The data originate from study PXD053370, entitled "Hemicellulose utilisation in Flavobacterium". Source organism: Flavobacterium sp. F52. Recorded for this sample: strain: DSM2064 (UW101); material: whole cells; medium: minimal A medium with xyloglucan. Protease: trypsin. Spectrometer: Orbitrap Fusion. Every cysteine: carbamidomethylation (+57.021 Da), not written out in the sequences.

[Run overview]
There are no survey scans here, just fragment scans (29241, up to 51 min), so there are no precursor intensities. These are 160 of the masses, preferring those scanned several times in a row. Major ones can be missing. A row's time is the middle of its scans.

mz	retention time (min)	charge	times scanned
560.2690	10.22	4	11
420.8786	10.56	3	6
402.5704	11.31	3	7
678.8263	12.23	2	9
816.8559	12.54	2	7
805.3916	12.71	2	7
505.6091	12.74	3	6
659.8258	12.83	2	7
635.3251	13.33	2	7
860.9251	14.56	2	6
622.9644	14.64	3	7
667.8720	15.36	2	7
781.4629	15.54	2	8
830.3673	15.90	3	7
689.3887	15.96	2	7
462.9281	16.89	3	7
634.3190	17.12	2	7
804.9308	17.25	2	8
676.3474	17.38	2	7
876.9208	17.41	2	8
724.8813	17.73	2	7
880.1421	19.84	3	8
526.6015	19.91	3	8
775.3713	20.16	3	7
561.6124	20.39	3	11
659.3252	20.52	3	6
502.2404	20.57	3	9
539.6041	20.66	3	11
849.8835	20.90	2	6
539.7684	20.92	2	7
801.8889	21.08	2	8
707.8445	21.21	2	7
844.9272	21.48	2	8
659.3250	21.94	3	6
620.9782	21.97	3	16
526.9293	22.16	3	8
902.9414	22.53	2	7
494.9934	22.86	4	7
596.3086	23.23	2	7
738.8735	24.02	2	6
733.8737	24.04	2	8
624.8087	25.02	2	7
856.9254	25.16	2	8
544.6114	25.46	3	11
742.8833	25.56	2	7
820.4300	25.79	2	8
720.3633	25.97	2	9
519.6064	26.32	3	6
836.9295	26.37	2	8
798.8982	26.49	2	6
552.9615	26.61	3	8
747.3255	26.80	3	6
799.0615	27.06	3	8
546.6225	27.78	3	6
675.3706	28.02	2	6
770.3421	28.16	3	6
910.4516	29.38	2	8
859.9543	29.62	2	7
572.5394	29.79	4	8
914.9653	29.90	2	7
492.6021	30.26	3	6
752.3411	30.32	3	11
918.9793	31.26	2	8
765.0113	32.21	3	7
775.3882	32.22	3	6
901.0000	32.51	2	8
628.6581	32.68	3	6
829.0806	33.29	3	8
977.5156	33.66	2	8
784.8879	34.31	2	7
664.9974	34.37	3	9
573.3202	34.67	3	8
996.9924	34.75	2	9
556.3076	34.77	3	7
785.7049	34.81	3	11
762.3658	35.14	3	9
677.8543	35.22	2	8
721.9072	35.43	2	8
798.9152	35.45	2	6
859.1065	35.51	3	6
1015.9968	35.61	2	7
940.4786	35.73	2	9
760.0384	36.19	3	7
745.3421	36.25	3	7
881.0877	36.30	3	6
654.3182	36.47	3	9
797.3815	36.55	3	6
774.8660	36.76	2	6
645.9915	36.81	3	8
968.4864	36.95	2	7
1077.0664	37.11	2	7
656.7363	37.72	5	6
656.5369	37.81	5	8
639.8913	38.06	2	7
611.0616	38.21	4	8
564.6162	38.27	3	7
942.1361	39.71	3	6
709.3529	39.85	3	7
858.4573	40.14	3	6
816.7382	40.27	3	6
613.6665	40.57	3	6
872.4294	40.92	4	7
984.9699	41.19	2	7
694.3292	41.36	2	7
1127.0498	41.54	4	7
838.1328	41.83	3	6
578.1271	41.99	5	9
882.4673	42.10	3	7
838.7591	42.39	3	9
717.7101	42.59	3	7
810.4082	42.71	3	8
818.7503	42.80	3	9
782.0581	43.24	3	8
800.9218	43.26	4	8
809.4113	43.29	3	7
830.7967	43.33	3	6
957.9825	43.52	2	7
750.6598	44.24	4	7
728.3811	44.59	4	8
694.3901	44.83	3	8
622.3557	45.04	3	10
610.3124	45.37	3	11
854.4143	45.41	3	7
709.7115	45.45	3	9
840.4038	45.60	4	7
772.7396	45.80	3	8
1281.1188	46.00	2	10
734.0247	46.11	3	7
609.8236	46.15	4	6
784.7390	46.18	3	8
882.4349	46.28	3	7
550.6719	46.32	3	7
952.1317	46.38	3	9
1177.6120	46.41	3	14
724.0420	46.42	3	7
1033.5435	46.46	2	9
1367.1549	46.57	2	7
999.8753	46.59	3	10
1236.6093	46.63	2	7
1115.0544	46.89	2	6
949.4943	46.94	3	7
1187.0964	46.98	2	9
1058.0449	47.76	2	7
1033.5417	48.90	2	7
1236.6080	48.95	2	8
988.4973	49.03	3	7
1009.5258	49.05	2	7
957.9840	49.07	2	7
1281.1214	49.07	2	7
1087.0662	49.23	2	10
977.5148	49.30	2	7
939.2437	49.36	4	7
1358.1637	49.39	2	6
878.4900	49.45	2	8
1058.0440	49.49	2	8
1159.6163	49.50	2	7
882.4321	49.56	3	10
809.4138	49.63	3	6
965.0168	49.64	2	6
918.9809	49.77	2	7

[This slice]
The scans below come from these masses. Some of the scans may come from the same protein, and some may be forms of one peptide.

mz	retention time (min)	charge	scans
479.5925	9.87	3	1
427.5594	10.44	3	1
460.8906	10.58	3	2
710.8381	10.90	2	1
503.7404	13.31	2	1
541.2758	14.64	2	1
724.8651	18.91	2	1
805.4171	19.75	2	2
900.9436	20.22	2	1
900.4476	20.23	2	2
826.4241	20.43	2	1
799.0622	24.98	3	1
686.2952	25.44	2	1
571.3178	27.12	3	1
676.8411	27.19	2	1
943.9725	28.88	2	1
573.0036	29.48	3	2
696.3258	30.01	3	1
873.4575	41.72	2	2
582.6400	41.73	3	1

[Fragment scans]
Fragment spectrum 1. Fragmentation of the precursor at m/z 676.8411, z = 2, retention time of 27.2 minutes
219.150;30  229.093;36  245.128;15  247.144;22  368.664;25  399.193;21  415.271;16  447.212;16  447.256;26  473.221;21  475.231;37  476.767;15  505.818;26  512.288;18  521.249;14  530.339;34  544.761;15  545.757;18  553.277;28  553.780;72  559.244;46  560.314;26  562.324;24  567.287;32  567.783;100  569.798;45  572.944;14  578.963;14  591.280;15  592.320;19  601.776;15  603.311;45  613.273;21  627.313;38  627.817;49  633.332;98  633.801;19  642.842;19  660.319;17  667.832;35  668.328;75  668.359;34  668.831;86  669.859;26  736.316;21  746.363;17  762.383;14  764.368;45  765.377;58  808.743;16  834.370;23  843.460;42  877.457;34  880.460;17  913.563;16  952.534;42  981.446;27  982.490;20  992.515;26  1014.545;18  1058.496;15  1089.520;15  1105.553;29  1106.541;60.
Sequences that fit: unassigned
Several fragments fit a peptide of similar m/z: FVNNLMWDGKK, charge 2, m/z 676.34; its peaks: 247.14 -> b2 | 447.26 -> y4 | 475.23 -> b4 | 633.33 -> y5 | 877.46 -> y7 | 1105.55 -> y9

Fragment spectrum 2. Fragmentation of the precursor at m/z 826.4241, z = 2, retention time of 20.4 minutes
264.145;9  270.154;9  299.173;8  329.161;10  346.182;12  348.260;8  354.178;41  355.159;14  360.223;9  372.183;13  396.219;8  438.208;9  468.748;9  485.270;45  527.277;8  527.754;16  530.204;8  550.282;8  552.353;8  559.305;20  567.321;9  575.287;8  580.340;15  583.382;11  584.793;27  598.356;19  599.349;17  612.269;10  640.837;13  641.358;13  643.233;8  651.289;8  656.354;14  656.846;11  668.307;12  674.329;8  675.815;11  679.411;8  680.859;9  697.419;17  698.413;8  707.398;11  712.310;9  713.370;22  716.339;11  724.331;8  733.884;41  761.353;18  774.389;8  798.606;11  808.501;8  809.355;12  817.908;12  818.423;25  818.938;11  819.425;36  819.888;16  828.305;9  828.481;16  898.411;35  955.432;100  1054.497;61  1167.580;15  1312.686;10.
Sequences that fit: {"NASVLIVGHSDNVGNR": "99%"}
Ion assignments: 329.16 -> y3-NH3 | 346.18 -> y3 | 354.18 -> b4-H2O | 355.16 -> b4-NH3 | 372.18 -> b4 | 485.27 -> b5 | 527.75 -> y10²⁺ | 575.29 -> y11-H2O²⁺ | 580.34 -> b6-H2O | 598.36 -> b6 | 640.84 -> y12²⁺ | 674.33 -> y6 | 679.41 -> b7-H2O | 697.42 -> b7 | 733.88 -> y14²⁺ | 761.35 -> y7 | 817.91 -> precursor-NH3²⁺ | 898.41 -> y8 | 955.43 -> y9 | 1054.50 -> y10 | 1167.58 -> y11

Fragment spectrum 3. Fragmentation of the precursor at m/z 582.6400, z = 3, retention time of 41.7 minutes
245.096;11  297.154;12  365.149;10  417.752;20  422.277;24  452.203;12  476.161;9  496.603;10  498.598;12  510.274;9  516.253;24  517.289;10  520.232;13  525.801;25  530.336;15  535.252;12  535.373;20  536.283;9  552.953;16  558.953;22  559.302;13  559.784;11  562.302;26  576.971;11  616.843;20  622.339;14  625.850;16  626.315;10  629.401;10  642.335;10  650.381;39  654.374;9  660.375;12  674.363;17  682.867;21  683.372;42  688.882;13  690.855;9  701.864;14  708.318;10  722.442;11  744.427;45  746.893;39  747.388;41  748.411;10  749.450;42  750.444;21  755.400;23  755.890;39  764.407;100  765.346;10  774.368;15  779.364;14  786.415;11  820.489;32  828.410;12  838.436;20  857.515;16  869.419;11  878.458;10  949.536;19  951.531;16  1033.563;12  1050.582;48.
Sequences that fit: {"AFYNSLTEAVDLFKK": "99%"}
Ion assignments: 422.28 -> y3 | 517.29 -> y9-NH3²⁺ | 525.80 -> y9²⁺ | 576.97 -> precursor-NH3³⁺ | 616.84 -> y11-H2O²⁺ | 625.85 -> y11²⁺ | 650.38 -> y5 | 674.36 -> y12-NH3²⁺ | 682.87 -> y12²⁺ | 749.45 -> y6 | 755.40 -> y13-H2O²⁺ | 755.89 -> y13-NH3²⁺ | 764.41 -> y13²⁺ | 779.36 -> b7-H2O | 820.49 -> y7 | 949.54 -> y8 | 1033.56 -> y9-NH3 | 1050.58 -> y9

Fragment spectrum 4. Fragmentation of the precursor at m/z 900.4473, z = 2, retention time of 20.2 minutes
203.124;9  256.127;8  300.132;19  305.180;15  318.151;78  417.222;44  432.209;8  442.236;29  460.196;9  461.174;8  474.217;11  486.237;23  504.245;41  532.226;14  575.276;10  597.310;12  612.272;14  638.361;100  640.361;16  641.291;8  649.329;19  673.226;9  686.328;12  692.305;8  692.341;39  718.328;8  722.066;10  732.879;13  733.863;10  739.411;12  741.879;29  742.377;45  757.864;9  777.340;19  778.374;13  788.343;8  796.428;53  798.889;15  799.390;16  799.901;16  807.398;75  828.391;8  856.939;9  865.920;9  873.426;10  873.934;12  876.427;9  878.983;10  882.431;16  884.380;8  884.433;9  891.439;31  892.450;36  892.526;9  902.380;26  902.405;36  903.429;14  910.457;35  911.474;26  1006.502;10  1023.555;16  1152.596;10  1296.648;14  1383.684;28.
Sequences that fit: {"SVMVSSGEINGTPVHASK": "99%"}
Ion assignments: 256.13 -> GTP internal | 305.18 -> y3 | 318.15 -> b3 | 417.22 -> b4 | 442.24 -> y4 | 486.24 -> b5-H2O | 504.25 -> b5 | 638.36 -> y6 | 692.34 -> y14²⁺ | 732.88 -> y15-H2O²⁺ | 739.41 -> y7 | 741.88 -> y15²⁺ | 742.38 -> y15²⁺ isotope | 777.34 -> b8 | 796.43 -> y8 | 798.89 -> y16-NH3²⁺ | 799.39 -> y16-NH3²⁺ isotope | 807.40 -> y16²⁺ | 856.94 -> y17²⁺ | 891.44 -> precursor-H2O²⁺ | 892.45 -> y9-H2O | 910.46 -> y9 | 1023.56 -> y10 | 1152.60 -> y11 | 1296.65 -> y13 | 1383.68 -> y14

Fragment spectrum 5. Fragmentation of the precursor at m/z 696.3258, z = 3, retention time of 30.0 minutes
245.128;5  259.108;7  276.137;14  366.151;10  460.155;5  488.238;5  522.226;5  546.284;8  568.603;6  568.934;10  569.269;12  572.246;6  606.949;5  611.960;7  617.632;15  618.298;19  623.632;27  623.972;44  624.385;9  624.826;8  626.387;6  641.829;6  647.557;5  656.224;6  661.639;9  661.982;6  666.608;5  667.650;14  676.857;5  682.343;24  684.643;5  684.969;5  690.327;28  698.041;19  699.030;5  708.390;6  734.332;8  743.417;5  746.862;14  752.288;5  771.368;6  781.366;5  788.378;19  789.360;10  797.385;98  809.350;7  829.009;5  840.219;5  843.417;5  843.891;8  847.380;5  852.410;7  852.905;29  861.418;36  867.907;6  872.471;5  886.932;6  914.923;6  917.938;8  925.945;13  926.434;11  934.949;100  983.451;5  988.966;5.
Sequences that fit: {"SMFQTEDMIDQHHILNK": "90%"}
Ion assignments: 366.15 -> b3 | 623.63 -> y15³⁺ | 623.97 -> y15³⁺ isotope | 624.39 -> y5 | 624.83 -> y10²⁺ | 682.34 -> y11²⁺ | 690.33 -> precursor-H2O³⁺ | 746.86 -> y12²⁺ | 788.38 -> y13-H2O²⁺ | 797.39 -> y13²⁺ | 852.41 -> y14-H2O²⁺ | 852.91 -> y14-NH3²⁺ | 861.42 -> y14²⁺ | 872.47 -> y7-NH3 | 925.95 -> y15-H2O²⁺ | 926.43 -> y15-NH3²⁺ | 934.95 -> y15²⁺

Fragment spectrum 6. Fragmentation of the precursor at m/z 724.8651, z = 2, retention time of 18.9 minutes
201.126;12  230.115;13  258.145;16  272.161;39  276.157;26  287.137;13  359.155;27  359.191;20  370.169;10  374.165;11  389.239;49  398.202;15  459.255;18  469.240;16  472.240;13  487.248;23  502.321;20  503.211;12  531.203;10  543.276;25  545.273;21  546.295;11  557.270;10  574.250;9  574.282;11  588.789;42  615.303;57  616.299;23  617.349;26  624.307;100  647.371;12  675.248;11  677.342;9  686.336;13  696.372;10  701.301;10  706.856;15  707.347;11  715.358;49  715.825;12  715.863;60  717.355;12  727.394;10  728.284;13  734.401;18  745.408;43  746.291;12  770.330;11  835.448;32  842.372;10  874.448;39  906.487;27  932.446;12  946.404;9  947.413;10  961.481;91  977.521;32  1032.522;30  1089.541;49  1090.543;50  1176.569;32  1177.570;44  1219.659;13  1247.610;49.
Sequences that fit: {"TVASGASEQDIIEK picked at isotope +1": "90%"}
Ion assignments: 201.13 -> b2 | 258.15 -> y2-H2O | 272.16 -> b3 | 276.16 -> y2 | 287.14 -> ASGA internal | 359.19 -> b4 | 389.24 -> y3 | 398.20 -> b5-H2O | 459.26 -> a6 | 469.24 -> b6-H2O | 472.24 -> y8-H2O²⁺ | 487.25 -> b6 | 502.32 -> y4 | 545.27 -> y10²⁺ | 574.28 -> b7 | 588.79 -> y11²⁺ | 615.30 -> y12-H2O²⁺ | 617.35 -> y5 | 624.31 -> y12²⁺ | 715.36 -> precursor-H2O²⁺ | 715.86 -> precursor-H2O²⁺ isotope | 727.39 -> y6-H2O | 745.41 -> y6 | 874.45 -> y7 | 946.40 -> b10 | 947.41 -> b10 isotope | 961.48 -> y8 | 1032.52 -> y9 | 1089.54 -> y10 | 1090.54 -> y10 isotope | 1176.57 -> y11 | 1177.57 -> y11 isotope | 1247.61 -> y12

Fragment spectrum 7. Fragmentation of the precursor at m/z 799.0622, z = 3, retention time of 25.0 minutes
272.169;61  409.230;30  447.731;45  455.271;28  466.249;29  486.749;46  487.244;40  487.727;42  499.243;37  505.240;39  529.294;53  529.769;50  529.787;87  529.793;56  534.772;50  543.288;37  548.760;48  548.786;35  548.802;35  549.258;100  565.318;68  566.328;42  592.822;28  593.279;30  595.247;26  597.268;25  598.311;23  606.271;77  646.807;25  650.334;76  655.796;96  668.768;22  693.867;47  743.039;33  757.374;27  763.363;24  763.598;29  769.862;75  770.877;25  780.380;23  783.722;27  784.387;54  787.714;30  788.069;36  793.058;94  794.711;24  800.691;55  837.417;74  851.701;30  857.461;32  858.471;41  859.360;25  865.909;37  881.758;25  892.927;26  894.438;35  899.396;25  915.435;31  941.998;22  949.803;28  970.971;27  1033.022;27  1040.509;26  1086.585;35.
Sequences that fit: no peptide assigned

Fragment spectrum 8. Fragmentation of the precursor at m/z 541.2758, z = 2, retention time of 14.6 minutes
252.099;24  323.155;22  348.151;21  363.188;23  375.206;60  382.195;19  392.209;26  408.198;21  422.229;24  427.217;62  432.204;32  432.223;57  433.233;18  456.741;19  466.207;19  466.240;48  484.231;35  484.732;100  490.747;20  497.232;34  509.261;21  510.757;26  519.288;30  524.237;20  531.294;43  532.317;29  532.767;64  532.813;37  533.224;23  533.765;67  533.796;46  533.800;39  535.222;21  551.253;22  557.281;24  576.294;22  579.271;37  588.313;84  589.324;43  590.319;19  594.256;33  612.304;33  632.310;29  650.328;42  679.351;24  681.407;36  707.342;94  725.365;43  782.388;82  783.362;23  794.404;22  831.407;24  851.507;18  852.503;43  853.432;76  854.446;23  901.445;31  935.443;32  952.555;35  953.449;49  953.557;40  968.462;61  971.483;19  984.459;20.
Sequences that fit: {"IDAGHGVGPMK": "99%"}
Ion assignments: 363.19 -> y7²⁺ | 375.21 -> y3 | 427.22 -> y9²⁺ | 432.22 -> y4 | 484.73 -> y10²⁺ | 531.29 -> y5 | 532.77 -> precursor-NH3²⁺ | 551.25 -> b6 | 588.31 -> y6 | 632.31 -> b7-H2O | 650.33 -> b7 | 679.35 -> a8 | 707.34 -> b8 | 725.37 -> y7 | 782.39 -> y8 | 853.43 -> y9 | 935.44 -> b10 | 968.46 -> y10

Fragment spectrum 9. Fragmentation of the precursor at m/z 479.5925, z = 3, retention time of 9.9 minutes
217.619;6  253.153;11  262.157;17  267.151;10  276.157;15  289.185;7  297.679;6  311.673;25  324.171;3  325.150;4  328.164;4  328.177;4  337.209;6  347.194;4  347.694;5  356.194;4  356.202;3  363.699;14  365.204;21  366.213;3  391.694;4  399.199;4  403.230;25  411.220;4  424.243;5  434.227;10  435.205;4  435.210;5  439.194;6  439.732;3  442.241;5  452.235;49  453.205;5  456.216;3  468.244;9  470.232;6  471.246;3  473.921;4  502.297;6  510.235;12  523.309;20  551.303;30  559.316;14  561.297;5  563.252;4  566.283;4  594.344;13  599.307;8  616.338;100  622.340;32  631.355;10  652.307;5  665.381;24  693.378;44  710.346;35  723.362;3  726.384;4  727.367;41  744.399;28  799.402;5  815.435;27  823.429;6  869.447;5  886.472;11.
Sequences that fit: {"RAHSVAAQGGVNAAK": "99%"}
Ion assignments: 217.62 -> b4-H2O²⁺ | 267.15 -> b5-H2O²⁺ | 276.16 -> b5²⁺ | 289.19 -> y3 | 311.67 -> b6²⁺ | 337.21 -> a3 | 347.19 -> b7²⁺ | 356.19 -> VNAA internal | 365.20 -> b3 | 403.23 -> y4 | 411.22 -> b8²⁺ | 424.24 -> a4 | 434.23 -> b4-H2O | 435.21 -> b4-NH3 | 439.73 -> b9²⁺ | 452.24 -> b4 | 468.24 -> b10²⁺ | 473.92 -> precursor-NH3³⁺ | 502.30 -> y5 | 523.31 -> a5 | 551.30 -> b5 | 559.32 -> y6 | 566.28 -> b12-NH3²⁺ | 594.34 -> a6 | 599.31 -> y7-NH3 | 616.34 -> y7 | 622.34 -> b6 | 665.38 -> a7 | 693.38 -> b7 | 727.37 -> y8-NH3 | 744.40 -> y8 | 815.44 -> y9 | 869.45 -> y10-NH3 | 886.47 -> y10

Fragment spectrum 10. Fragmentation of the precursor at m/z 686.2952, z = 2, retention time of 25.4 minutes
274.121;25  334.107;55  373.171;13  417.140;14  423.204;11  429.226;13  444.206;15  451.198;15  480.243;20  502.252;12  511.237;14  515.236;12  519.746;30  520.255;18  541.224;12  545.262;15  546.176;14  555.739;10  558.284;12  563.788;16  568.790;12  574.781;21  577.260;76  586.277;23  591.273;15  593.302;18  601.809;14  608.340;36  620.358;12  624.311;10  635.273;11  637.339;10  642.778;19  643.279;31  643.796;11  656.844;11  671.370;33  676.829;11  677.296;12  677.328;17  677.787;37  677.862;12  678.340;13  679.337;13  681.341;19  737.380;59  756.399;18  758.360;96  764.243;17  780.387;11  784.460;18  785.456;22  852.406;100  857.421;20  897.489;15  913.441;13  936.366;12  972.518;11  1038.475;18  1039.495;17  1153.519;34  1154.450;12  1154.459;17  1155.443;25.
Sequences that fit: {"SMDWDEKFDAK": "99%"}
Ion assignments: 334.11 -> b3 | 373.17 -> DEK internal | 417.14 -> DWD internal | 480.24 -> y4 | 511.24 -> y8-NH3²⁺ | 519.75 -> y8²⁺ | 577.26 -> y9²⁺ | 608.34 -> y5 | 642.78 -> y10²⁺ | 677.30 -> precursor-H2O²⁺ | 677.79 -> precursor-NH3²⁺ | 737.38 -> y6 | 764.24 -> b6 | 852.41 -> y7 | 1038.48 -> y8 | 1153.52 -> y9 | 1154.45 -> b9

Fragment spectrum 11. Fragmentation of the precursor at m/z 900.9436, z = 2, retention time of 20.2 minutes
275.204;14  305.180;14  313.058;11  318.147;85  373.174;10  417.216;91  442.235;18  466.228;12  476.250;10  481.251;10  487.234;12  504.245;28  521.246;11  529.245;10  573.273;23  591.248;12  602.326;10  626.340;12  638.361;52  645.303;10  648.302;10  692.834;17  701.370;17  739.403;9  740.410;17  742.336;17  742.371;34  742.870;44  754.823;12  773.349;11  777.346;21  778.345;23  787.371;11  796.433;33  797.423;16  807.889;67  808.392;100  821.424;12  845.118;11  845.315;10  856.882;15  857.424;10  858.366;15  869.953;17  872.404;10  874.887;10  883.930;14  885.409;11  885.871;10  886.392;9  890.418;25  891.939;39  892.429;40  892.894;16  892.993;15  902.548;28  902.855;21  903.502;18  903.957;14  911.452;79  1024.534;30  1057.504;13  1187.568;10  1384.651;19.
Against scan 4, this peptide measures about 0.99 Da heavier. Recurring here: scan 4's b4, b5, b8, y3, y4, y6, y7 and y8. Shifted by that mass, divided by the ion's charge: that scan's y9 to 911.45, y10 to 1024.53, y14 to 1384.65, y14²⁺ to 692.83, y15²⁺ to 742.37.
Sequences that fit: {"SVMVSSGEIN(+0.98)GTPVHASK": "95%"}
Ion assignments: 305.18 -> y3 | 318.15 -> b3 | 417.22 -> b4 | 442.24 -> y4 | 476.25 -> a5 | 504.25 -> b5 | 573.27 -> b6-H2O | 638.36 -> y6 | 648.30 -> b7 | 692.83 -> y14²⁺ | 739.40 -> y7 | 742.37 -> y15²⁺ | 742.87 -> y15²⁺ isotope | 777.35 -> b8 | 796.43 -> y8 | 807.89 -> y16²⁺ | 808.39 -> y16²⁺ isotope | 857.42 -> y17²⁺ | 872.40 -> b9-H2O | 890.42 -> b9 | 891.94 -> precursor-H2O²⁺ | 892.43 -> precursor-NH3²⁺ | 911.45 -> y9 | 1024.53 -> y10 | 1384.65 -> y14

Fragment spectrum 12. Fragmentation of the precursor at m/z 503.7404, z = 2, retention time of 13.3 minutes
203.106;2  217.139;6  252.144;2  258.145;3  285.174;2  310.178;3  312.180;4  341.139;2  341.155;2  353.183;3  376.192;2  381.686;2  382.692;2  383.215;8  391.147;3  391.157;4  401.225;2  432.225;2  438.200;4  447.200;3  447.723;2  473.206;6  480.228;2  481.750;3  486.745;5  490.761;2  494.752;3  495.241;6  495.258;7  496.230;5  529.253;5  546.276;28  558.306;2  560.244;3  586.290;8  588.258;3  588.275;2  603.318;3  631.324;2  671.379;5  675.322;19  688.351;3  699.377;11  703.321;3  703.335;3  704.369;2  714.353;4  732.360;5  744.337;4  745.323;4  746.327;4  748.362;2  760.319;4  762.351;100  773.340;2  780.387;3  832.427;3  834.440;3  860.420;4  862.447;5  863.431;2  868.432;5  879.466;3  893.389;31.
Sequences that fit: {"LMSEYAHR": "99%"}
Ion assignments: 217.14 -> a2 | 312.18 -> y2 | 381.69 -> y6²⁺ | 383.22 -> y3 | 438.20 -> y7-H2O²⁺ | 447.20 -> y7²⁺ | 529.25 -> y4-NH3 | 546.28 -> y4 | 675.32 -> y5 | 744.34 -> y6-H2O | 745.32 -> y6-NH3 | 762.35 -> y6 | 893.39 -> y7

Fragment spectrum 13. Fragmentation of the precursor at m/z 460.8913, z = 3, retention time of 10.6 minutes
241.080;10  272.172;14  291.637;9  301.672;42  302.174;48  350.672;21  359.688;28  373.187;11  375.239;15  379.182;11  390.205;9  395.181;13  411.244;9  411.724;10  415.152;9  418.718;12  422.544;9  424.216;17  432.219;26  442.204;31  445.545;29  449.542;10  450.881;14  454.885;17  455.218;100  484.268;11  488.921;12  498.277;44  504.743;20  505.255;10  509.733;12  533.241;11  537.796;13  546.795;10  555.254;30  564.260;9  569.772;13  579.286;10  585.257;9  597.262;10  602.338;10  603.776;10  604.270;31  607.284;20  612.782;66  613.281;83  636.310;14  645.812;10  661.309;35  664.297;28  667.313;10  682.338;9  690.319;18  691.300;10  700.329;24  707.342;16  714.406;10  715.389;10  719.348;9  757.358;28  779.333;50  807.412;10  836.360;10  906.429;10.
Sequences that fit: {"RSESFGDSSRPR": "99%"}
Ion assignments: 272.17 -> y2 | 301.67 -> y5²⁺ | 350.67 -> y6-NH3²⁺ | 373.19 -> b3 | 379.18 -> y7-NH3²⁺ | 411.24 -> y3-NH3 | 442.20 -> b4-H2O | 454.89 -> precursor-H2O³⁺ | 455.22 -> precursor-NH3³⁺ | 498.28 -> y4-NH3 | 504.74 -> y9²⁺ | 555.25 -> b10²⁺ | 579.29 -> a5 | 602.34 -> y5 | 603.78 -> b11²⁺ | 604.27 -> y11-NH3²⁺ | 607.28 -> b5 | 612.78 -> y11²⁺ | 613.28 -> y11²⁺ isotope | 757.36 -> y7-NH3 | 779.33 -> b7

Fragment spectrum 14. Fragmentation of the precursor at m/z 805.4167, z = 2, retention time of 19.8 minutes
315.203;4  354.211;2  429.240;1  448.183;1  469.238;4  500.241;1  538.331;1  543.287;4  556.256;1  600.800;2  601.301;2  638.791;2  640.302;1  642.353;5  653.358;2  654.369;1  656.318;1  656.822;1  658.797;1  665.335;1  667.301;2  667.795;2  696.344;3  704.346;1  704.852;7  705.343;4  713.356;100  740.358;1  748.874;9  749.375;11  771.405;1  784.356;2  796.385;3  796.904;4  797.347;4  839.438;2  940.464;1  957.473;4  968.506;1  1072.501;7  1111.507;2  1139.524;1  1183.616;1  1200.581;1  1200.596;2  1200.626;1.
Sequences that fit: {"LAPQKDWEVNNPAK": "99%"}
Ion assignments: 315.20 -> y3 | 354.21 -> PQK internal | 429.24 -> y4 | 469.24 -> PQKD internal | 538.33 -> b5 | 543.29 -> y5 | 600.80 -> y10²⁺ | 601.30 -> y10²⁺ isotope | 642.35 -> y6 | 653.36 -> b6 | 656.32 -> y11-NH3²⁺ | 656.82 -> y11-NH3²⁺ isotope | 704.35 -> y12-H2O²⁺ | 713.36 -> y12²⁺ | 740.36 -> y13-NH3²⁺ | 748.87 -> y13²⁺ | 749.38 -> y13²⁺ isotope | 784.36 -> PQKDWE internal | 796.90 -> precursor-NH3²⁺ | 839.44 -> b7 | 957.47 -> y8 | 1072.50 -> y9 | 1200.60 -> y10

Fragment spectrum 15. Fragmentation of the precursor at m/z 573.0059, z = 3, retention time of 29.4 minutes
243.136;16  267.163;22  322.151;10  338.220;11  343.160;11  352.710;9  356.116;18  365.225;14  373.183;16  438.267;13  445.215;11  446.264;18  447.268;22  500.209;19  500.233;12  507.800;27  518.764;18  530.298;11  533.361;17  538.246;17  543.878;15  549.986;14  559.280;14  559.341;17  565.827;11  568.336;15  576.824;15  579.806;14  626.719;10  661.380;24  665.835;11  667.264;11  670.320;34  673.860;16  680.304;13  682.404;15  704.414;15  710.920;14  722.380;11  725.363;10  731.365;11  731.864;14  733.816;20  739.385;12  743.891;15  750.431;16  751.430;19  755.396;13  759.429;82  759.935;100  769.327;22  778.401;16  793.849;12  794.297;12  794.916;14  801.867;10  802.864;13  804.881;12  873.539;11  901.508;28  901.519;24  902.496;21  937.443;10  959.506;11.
Sequences that fit: {"AKPVHGIIGADVLLEGK": "99%"}
Ion assignments: 267.16 -> b5²⁺ | 343.16 -> GADV internal | 446.26 -> y4 | 507.80 -> y10²⁺ | 530.30 -> b11²⁺ | 559.34 -> y5 | 661.38 -> y13²⁺ | 710.92 -> y14²⁺ | 750.43 -> y15-H2O²⁺ | 759.43 -> y15²⁺ | 759.94 -> y15²⁺ isotope | 873.54 -> b9 | 901.51 -> y9

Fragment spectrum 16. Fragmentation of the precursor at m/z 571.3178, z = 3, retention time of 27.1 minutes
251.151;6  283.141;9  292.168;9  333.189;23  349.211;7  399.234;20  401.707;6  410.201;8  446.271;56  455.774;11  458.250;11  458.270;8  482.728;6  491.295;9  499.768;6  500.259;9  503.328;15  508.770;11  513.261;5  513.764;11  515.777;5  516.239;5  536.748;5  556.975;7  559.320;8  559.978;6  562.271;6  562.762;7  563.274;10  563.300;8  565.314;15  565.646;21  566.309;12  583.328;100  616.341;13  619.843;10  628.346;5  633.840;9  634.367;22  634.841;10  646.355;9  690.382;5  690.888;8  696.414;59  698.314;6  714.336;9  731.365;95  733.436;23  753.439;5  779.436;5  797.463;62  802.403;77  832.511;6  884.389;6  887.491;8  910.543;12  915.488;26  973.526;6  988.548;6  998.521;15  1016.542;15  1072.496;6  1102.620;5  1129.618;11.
Sequences that fit: {"RTSLTGDALTLHLASR": "99%"}
Ion assignments: 251.15 -> LH internal | 292.17 -> y5²⁺ | 333.19 -> y3 | 399.23 -> y7²⁺ | 401.71 -> b8²⁺ | 446.27 -> y4 | 455.77 -> y8²⁺ | 458.25 -> b9²⁺ | 458.27 -> b4 | 491.30 -> y9²⁺ | 499.77 -> b10-H2O²⁺ | 500.26 -> b10-NH3²⁺ | 508.77 -> b10²⁺ | 559.32 -> b5 | 565.31 -> b11²⁺ | 565.65 -> precursor-NH3³⁺ | 566.31 -> y5-NH3 | 583.33 -> y5 | 616.34 -> b6 | 633.84 -> b12²⁺ | 690.38 -> b13²⁺ | 690.89 -> b13²⁺ isotope | 696.41 -> y6 | 714.34 -> b7-NH3 | 731.37 -> b7 | 797.46 -> y7 | 802.40 -> b8 | 887.49 -> a9 | 910.54 -> y8 | 915.49 -> b9 | 998.52 -> b10-H2O | 1016.54 -> b10 | 1129.62 -> b11

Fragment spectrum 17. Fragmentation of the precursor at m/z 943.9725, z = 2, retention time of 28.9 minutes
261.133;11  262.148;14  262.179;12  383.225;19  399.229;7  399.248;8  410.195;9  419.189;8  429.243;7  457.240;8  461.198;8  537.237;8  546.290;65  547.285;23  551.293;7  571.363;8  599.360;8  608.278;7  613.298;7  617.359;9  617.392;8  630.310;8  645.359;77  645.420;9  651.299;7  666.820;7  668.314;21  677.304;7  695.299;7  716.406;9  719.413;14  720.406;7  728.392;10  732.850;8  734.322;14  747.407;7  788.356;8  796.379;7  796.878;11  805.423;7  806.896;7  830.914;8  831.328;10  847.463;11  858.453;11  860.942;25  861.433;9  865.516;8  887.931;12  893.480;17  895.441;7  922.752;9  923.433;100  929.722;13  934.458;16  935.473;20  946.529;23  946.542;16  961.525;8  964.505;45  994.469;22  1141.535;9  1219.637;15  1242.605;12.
Sequences that fit: unassigned

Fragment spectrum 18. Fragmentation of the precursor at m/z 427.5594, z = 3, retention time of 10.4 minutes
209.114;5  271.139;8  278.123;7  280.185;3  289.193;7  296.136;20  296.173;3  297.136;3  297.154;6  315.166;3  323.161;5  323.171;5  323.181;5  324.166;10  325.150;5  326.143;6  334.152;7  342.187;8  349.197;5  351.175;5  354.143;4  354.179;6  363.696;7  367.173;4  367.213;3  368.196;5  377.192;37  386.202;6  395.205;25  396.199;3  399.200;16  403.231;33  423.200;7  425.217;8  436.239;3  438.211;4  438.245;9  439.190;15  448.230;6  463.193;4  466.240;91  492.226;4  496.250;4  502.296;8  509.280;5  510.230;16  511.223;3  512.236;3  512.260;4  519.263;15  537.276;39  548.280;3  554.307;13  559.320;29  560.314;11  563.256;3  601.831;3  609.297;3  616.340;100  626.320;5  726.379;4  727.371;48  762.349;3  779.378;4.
Compared with scan 9, the neutral mass is about 156.10 Da lighter. Shared peaks include scan 9's y4, y5, y6 and y7. Shifted by that mass: scan 9's b4 to 296.14 (b3 here), b5 to 395.21 (b4 here), b6 to 466.24 (b5 here), b7 to 537.28 (b6 here).
Sequences that fit: {"AHSVAAQGGVNAAK": "99%"}
Ion assignments: 271.14 -> AAQ internal | 278.12 -> b3-H2O | 296.14 -> b3 | 324.17 -> b7-H2O²⁺ | 377.19 -> b4-H2O | 386.20 -> y4-NH3 | 395.21 -> b4 | 403.23 -> y4 | 438.25 -> a5 | 448.23 -> b5-H2O | 466.24 -> b5 | 502.30 -> y5 | 509.28 -> a6 | 519.26 -> b6-H2O | 537.28 -> b6 | 559.32 -> y6 | 616.34 -> y7 | 727.37 -> y8-NH3 | 762.35 -> b9-NH3 | 779.38 -> b9

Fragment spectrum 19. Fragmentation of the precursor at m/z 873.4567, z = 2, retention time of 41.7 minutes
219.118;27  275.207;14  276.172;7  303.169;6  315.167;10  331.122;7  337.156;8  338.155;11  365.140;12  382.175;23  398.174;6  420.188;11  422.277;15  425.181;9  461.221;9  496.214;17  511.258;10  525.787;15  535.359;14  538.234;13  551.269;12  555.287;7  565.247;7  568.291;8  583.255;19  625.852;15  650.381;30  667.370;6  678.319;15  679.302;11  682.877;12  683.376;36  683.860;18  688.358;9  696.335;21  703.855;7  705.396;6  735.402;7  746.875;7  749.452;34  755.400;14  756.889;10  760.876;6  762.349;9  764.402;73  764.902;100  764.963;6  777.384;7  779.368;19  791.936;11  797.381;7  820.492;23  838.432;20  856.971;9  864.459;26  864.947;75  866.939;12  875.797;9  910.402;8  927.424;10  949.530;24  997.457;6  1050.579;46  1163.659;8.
Same neutral mass as scan 3, at another charge and at about the same time. Shared peaks include scan 3's y5, y6, y7, y8, y9, y11²⁺, y12²⁺ and y13²⁺.
Sequences that fit: {"AFYNSLTEAVDLFKK": "99%"}
Ion assignments: 275.21 -> y2 | 276.17 -> FK internal | 315.17 -> NSL internal | 382.18 -> b3 | 422.28 -> y3 | 425.18 -> FYN internal | 496.21 -> b4 | 525.79 -> y9²⁺ | 535.36 -> y4 | 565.25 -> b5-H2O | 583.26 -> b5 | 625.85 -> y11²⁺ | 650.38 -> y5 | 678.32 -> b6-H2O | 679.30 -> b6-NH3 | 682.88 -> y12²⁺ | 696.34 -> b6 | 749.45 -> y6 | 755.40 -> y13-H2O²⁺ | 764.40 -> y13²⁺ | 764.90 -> y13²⁺ isotope | 779.37 -> b7-H2O | 797.38 -> b7 | 820.49 -> y7 | 864.46 -> precursor-H2O²⁺ | 864.95 -> precursor-NH3²⁺ | 949.53 -> y8 | 997.46 -> b9 | 1050.58 -> y9 | 1163.66 -> y10

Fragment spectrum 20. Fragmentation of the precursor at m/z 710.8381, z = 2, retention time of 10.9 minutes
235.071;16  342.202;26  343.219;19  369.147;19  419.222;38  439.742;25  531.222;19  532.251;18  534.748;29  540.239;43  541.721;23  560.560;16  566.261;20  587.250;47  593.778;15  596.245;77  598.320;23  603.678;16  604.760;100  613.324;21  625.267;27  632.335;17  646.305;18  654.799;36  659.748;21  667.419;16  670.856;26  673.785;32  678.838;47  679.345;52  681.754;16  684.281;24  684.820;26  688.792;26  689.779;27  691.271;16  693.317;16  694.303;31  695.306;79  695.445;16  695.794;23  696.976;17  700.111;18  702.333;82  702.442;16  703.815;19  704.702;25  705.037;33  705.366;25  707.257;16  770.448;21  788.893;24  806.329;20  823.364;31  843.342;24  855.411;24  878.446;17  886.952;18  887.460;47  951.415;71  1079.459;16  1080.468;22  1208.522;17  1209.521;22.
Sequences that fit: {"LVEQQQEM(+15.99)GTNK": "99%"}
Ion assignments: 342.20 -> b3 | 419.22 -> y4 | 540.24 -> y9²⁺ | 566.26 -> y5 | 596.25 -> y10-NH3²⁺ | 598.32 -> b5 | 604.76 -> y10²⁺ | 678.84 -> precursor-CH4SO²⁺ | 679.35 -> precursor-CH4SO²⁺ isotope | 695.31 -> y6 | 702.33 -> precursor-NH3²⁺ | 806.33 -> y7-NH3 | 823.36 -> y7 | 855.41 -> b7 | 951.42 -> y8 | 1079.46 -> y9 | 1208.52 -> y10 | 1209.52 -> y10 isotope

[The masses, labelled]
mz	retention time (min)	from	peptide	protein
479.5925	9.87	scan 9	RAHSVAAQGGVNAAK	succinate dehydrogenase (A0A444VZQ2)
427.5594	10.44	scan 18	AHSVAAQGGVNAAK	succinate dehydrogenase (A0A444VZQ2)
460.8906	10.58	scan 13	RSESFGDSSRPR	-
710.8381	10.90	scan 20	LVEQQQEM(+15.99)GTNK	cmk
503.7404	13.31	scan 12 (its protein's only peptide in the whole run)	LMSEYAHR	Serine O-acetyltransferase (A0ABY0LHW7) (rests on one peptide)
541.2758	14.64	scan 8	IDAGHGVGPMK	succinate dehydrogenase (A0A444VZQ2)
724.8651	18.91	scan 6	TVASGASEQDIIEK picked at isotope +1	purH
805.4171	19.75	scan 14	LAPQKDWEVNNPAK	-
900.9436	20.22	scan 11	SVMVSSGEIN(+0.98)GTPVHASK	-
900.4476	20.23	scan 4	SVMVSSGEINGTPVHASK	-
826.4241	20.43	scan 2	NASVLIVGHSDNVGNR	-
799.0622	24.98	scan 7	not assigned	-
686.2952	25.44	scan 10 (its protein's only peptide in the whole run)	SMDWDEKFDAK	Lipoprotein (A0AAC9D583) (rests on one peptide)
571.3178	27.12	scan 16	RTSLTGDALTLHLASR	-
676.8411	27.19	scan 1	not assigned	-
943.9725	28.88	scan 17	not assigned	-
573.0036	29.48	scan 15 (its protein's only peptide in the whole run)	AKPVHGIIGADVLLEGK	Retroviral aspartyl protease (A0A444W2H5) (rests on one peptide)
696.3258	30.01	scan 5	SMFQTEDMIDQHHILNK	-
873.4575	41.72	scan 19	AFYNSLTEAVDLFKK	-
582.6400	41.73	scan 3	AFYNSLTEAVDLFKK	-

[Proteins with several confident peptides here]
- Scans 8, 9 and 18: 3 peptides of succinate dehydrogenase (NU08_1907, A0A444VZQ2, Flavobacterium anhuiense). These scans cover residues 69-83 and 340-350 of its 636 residues.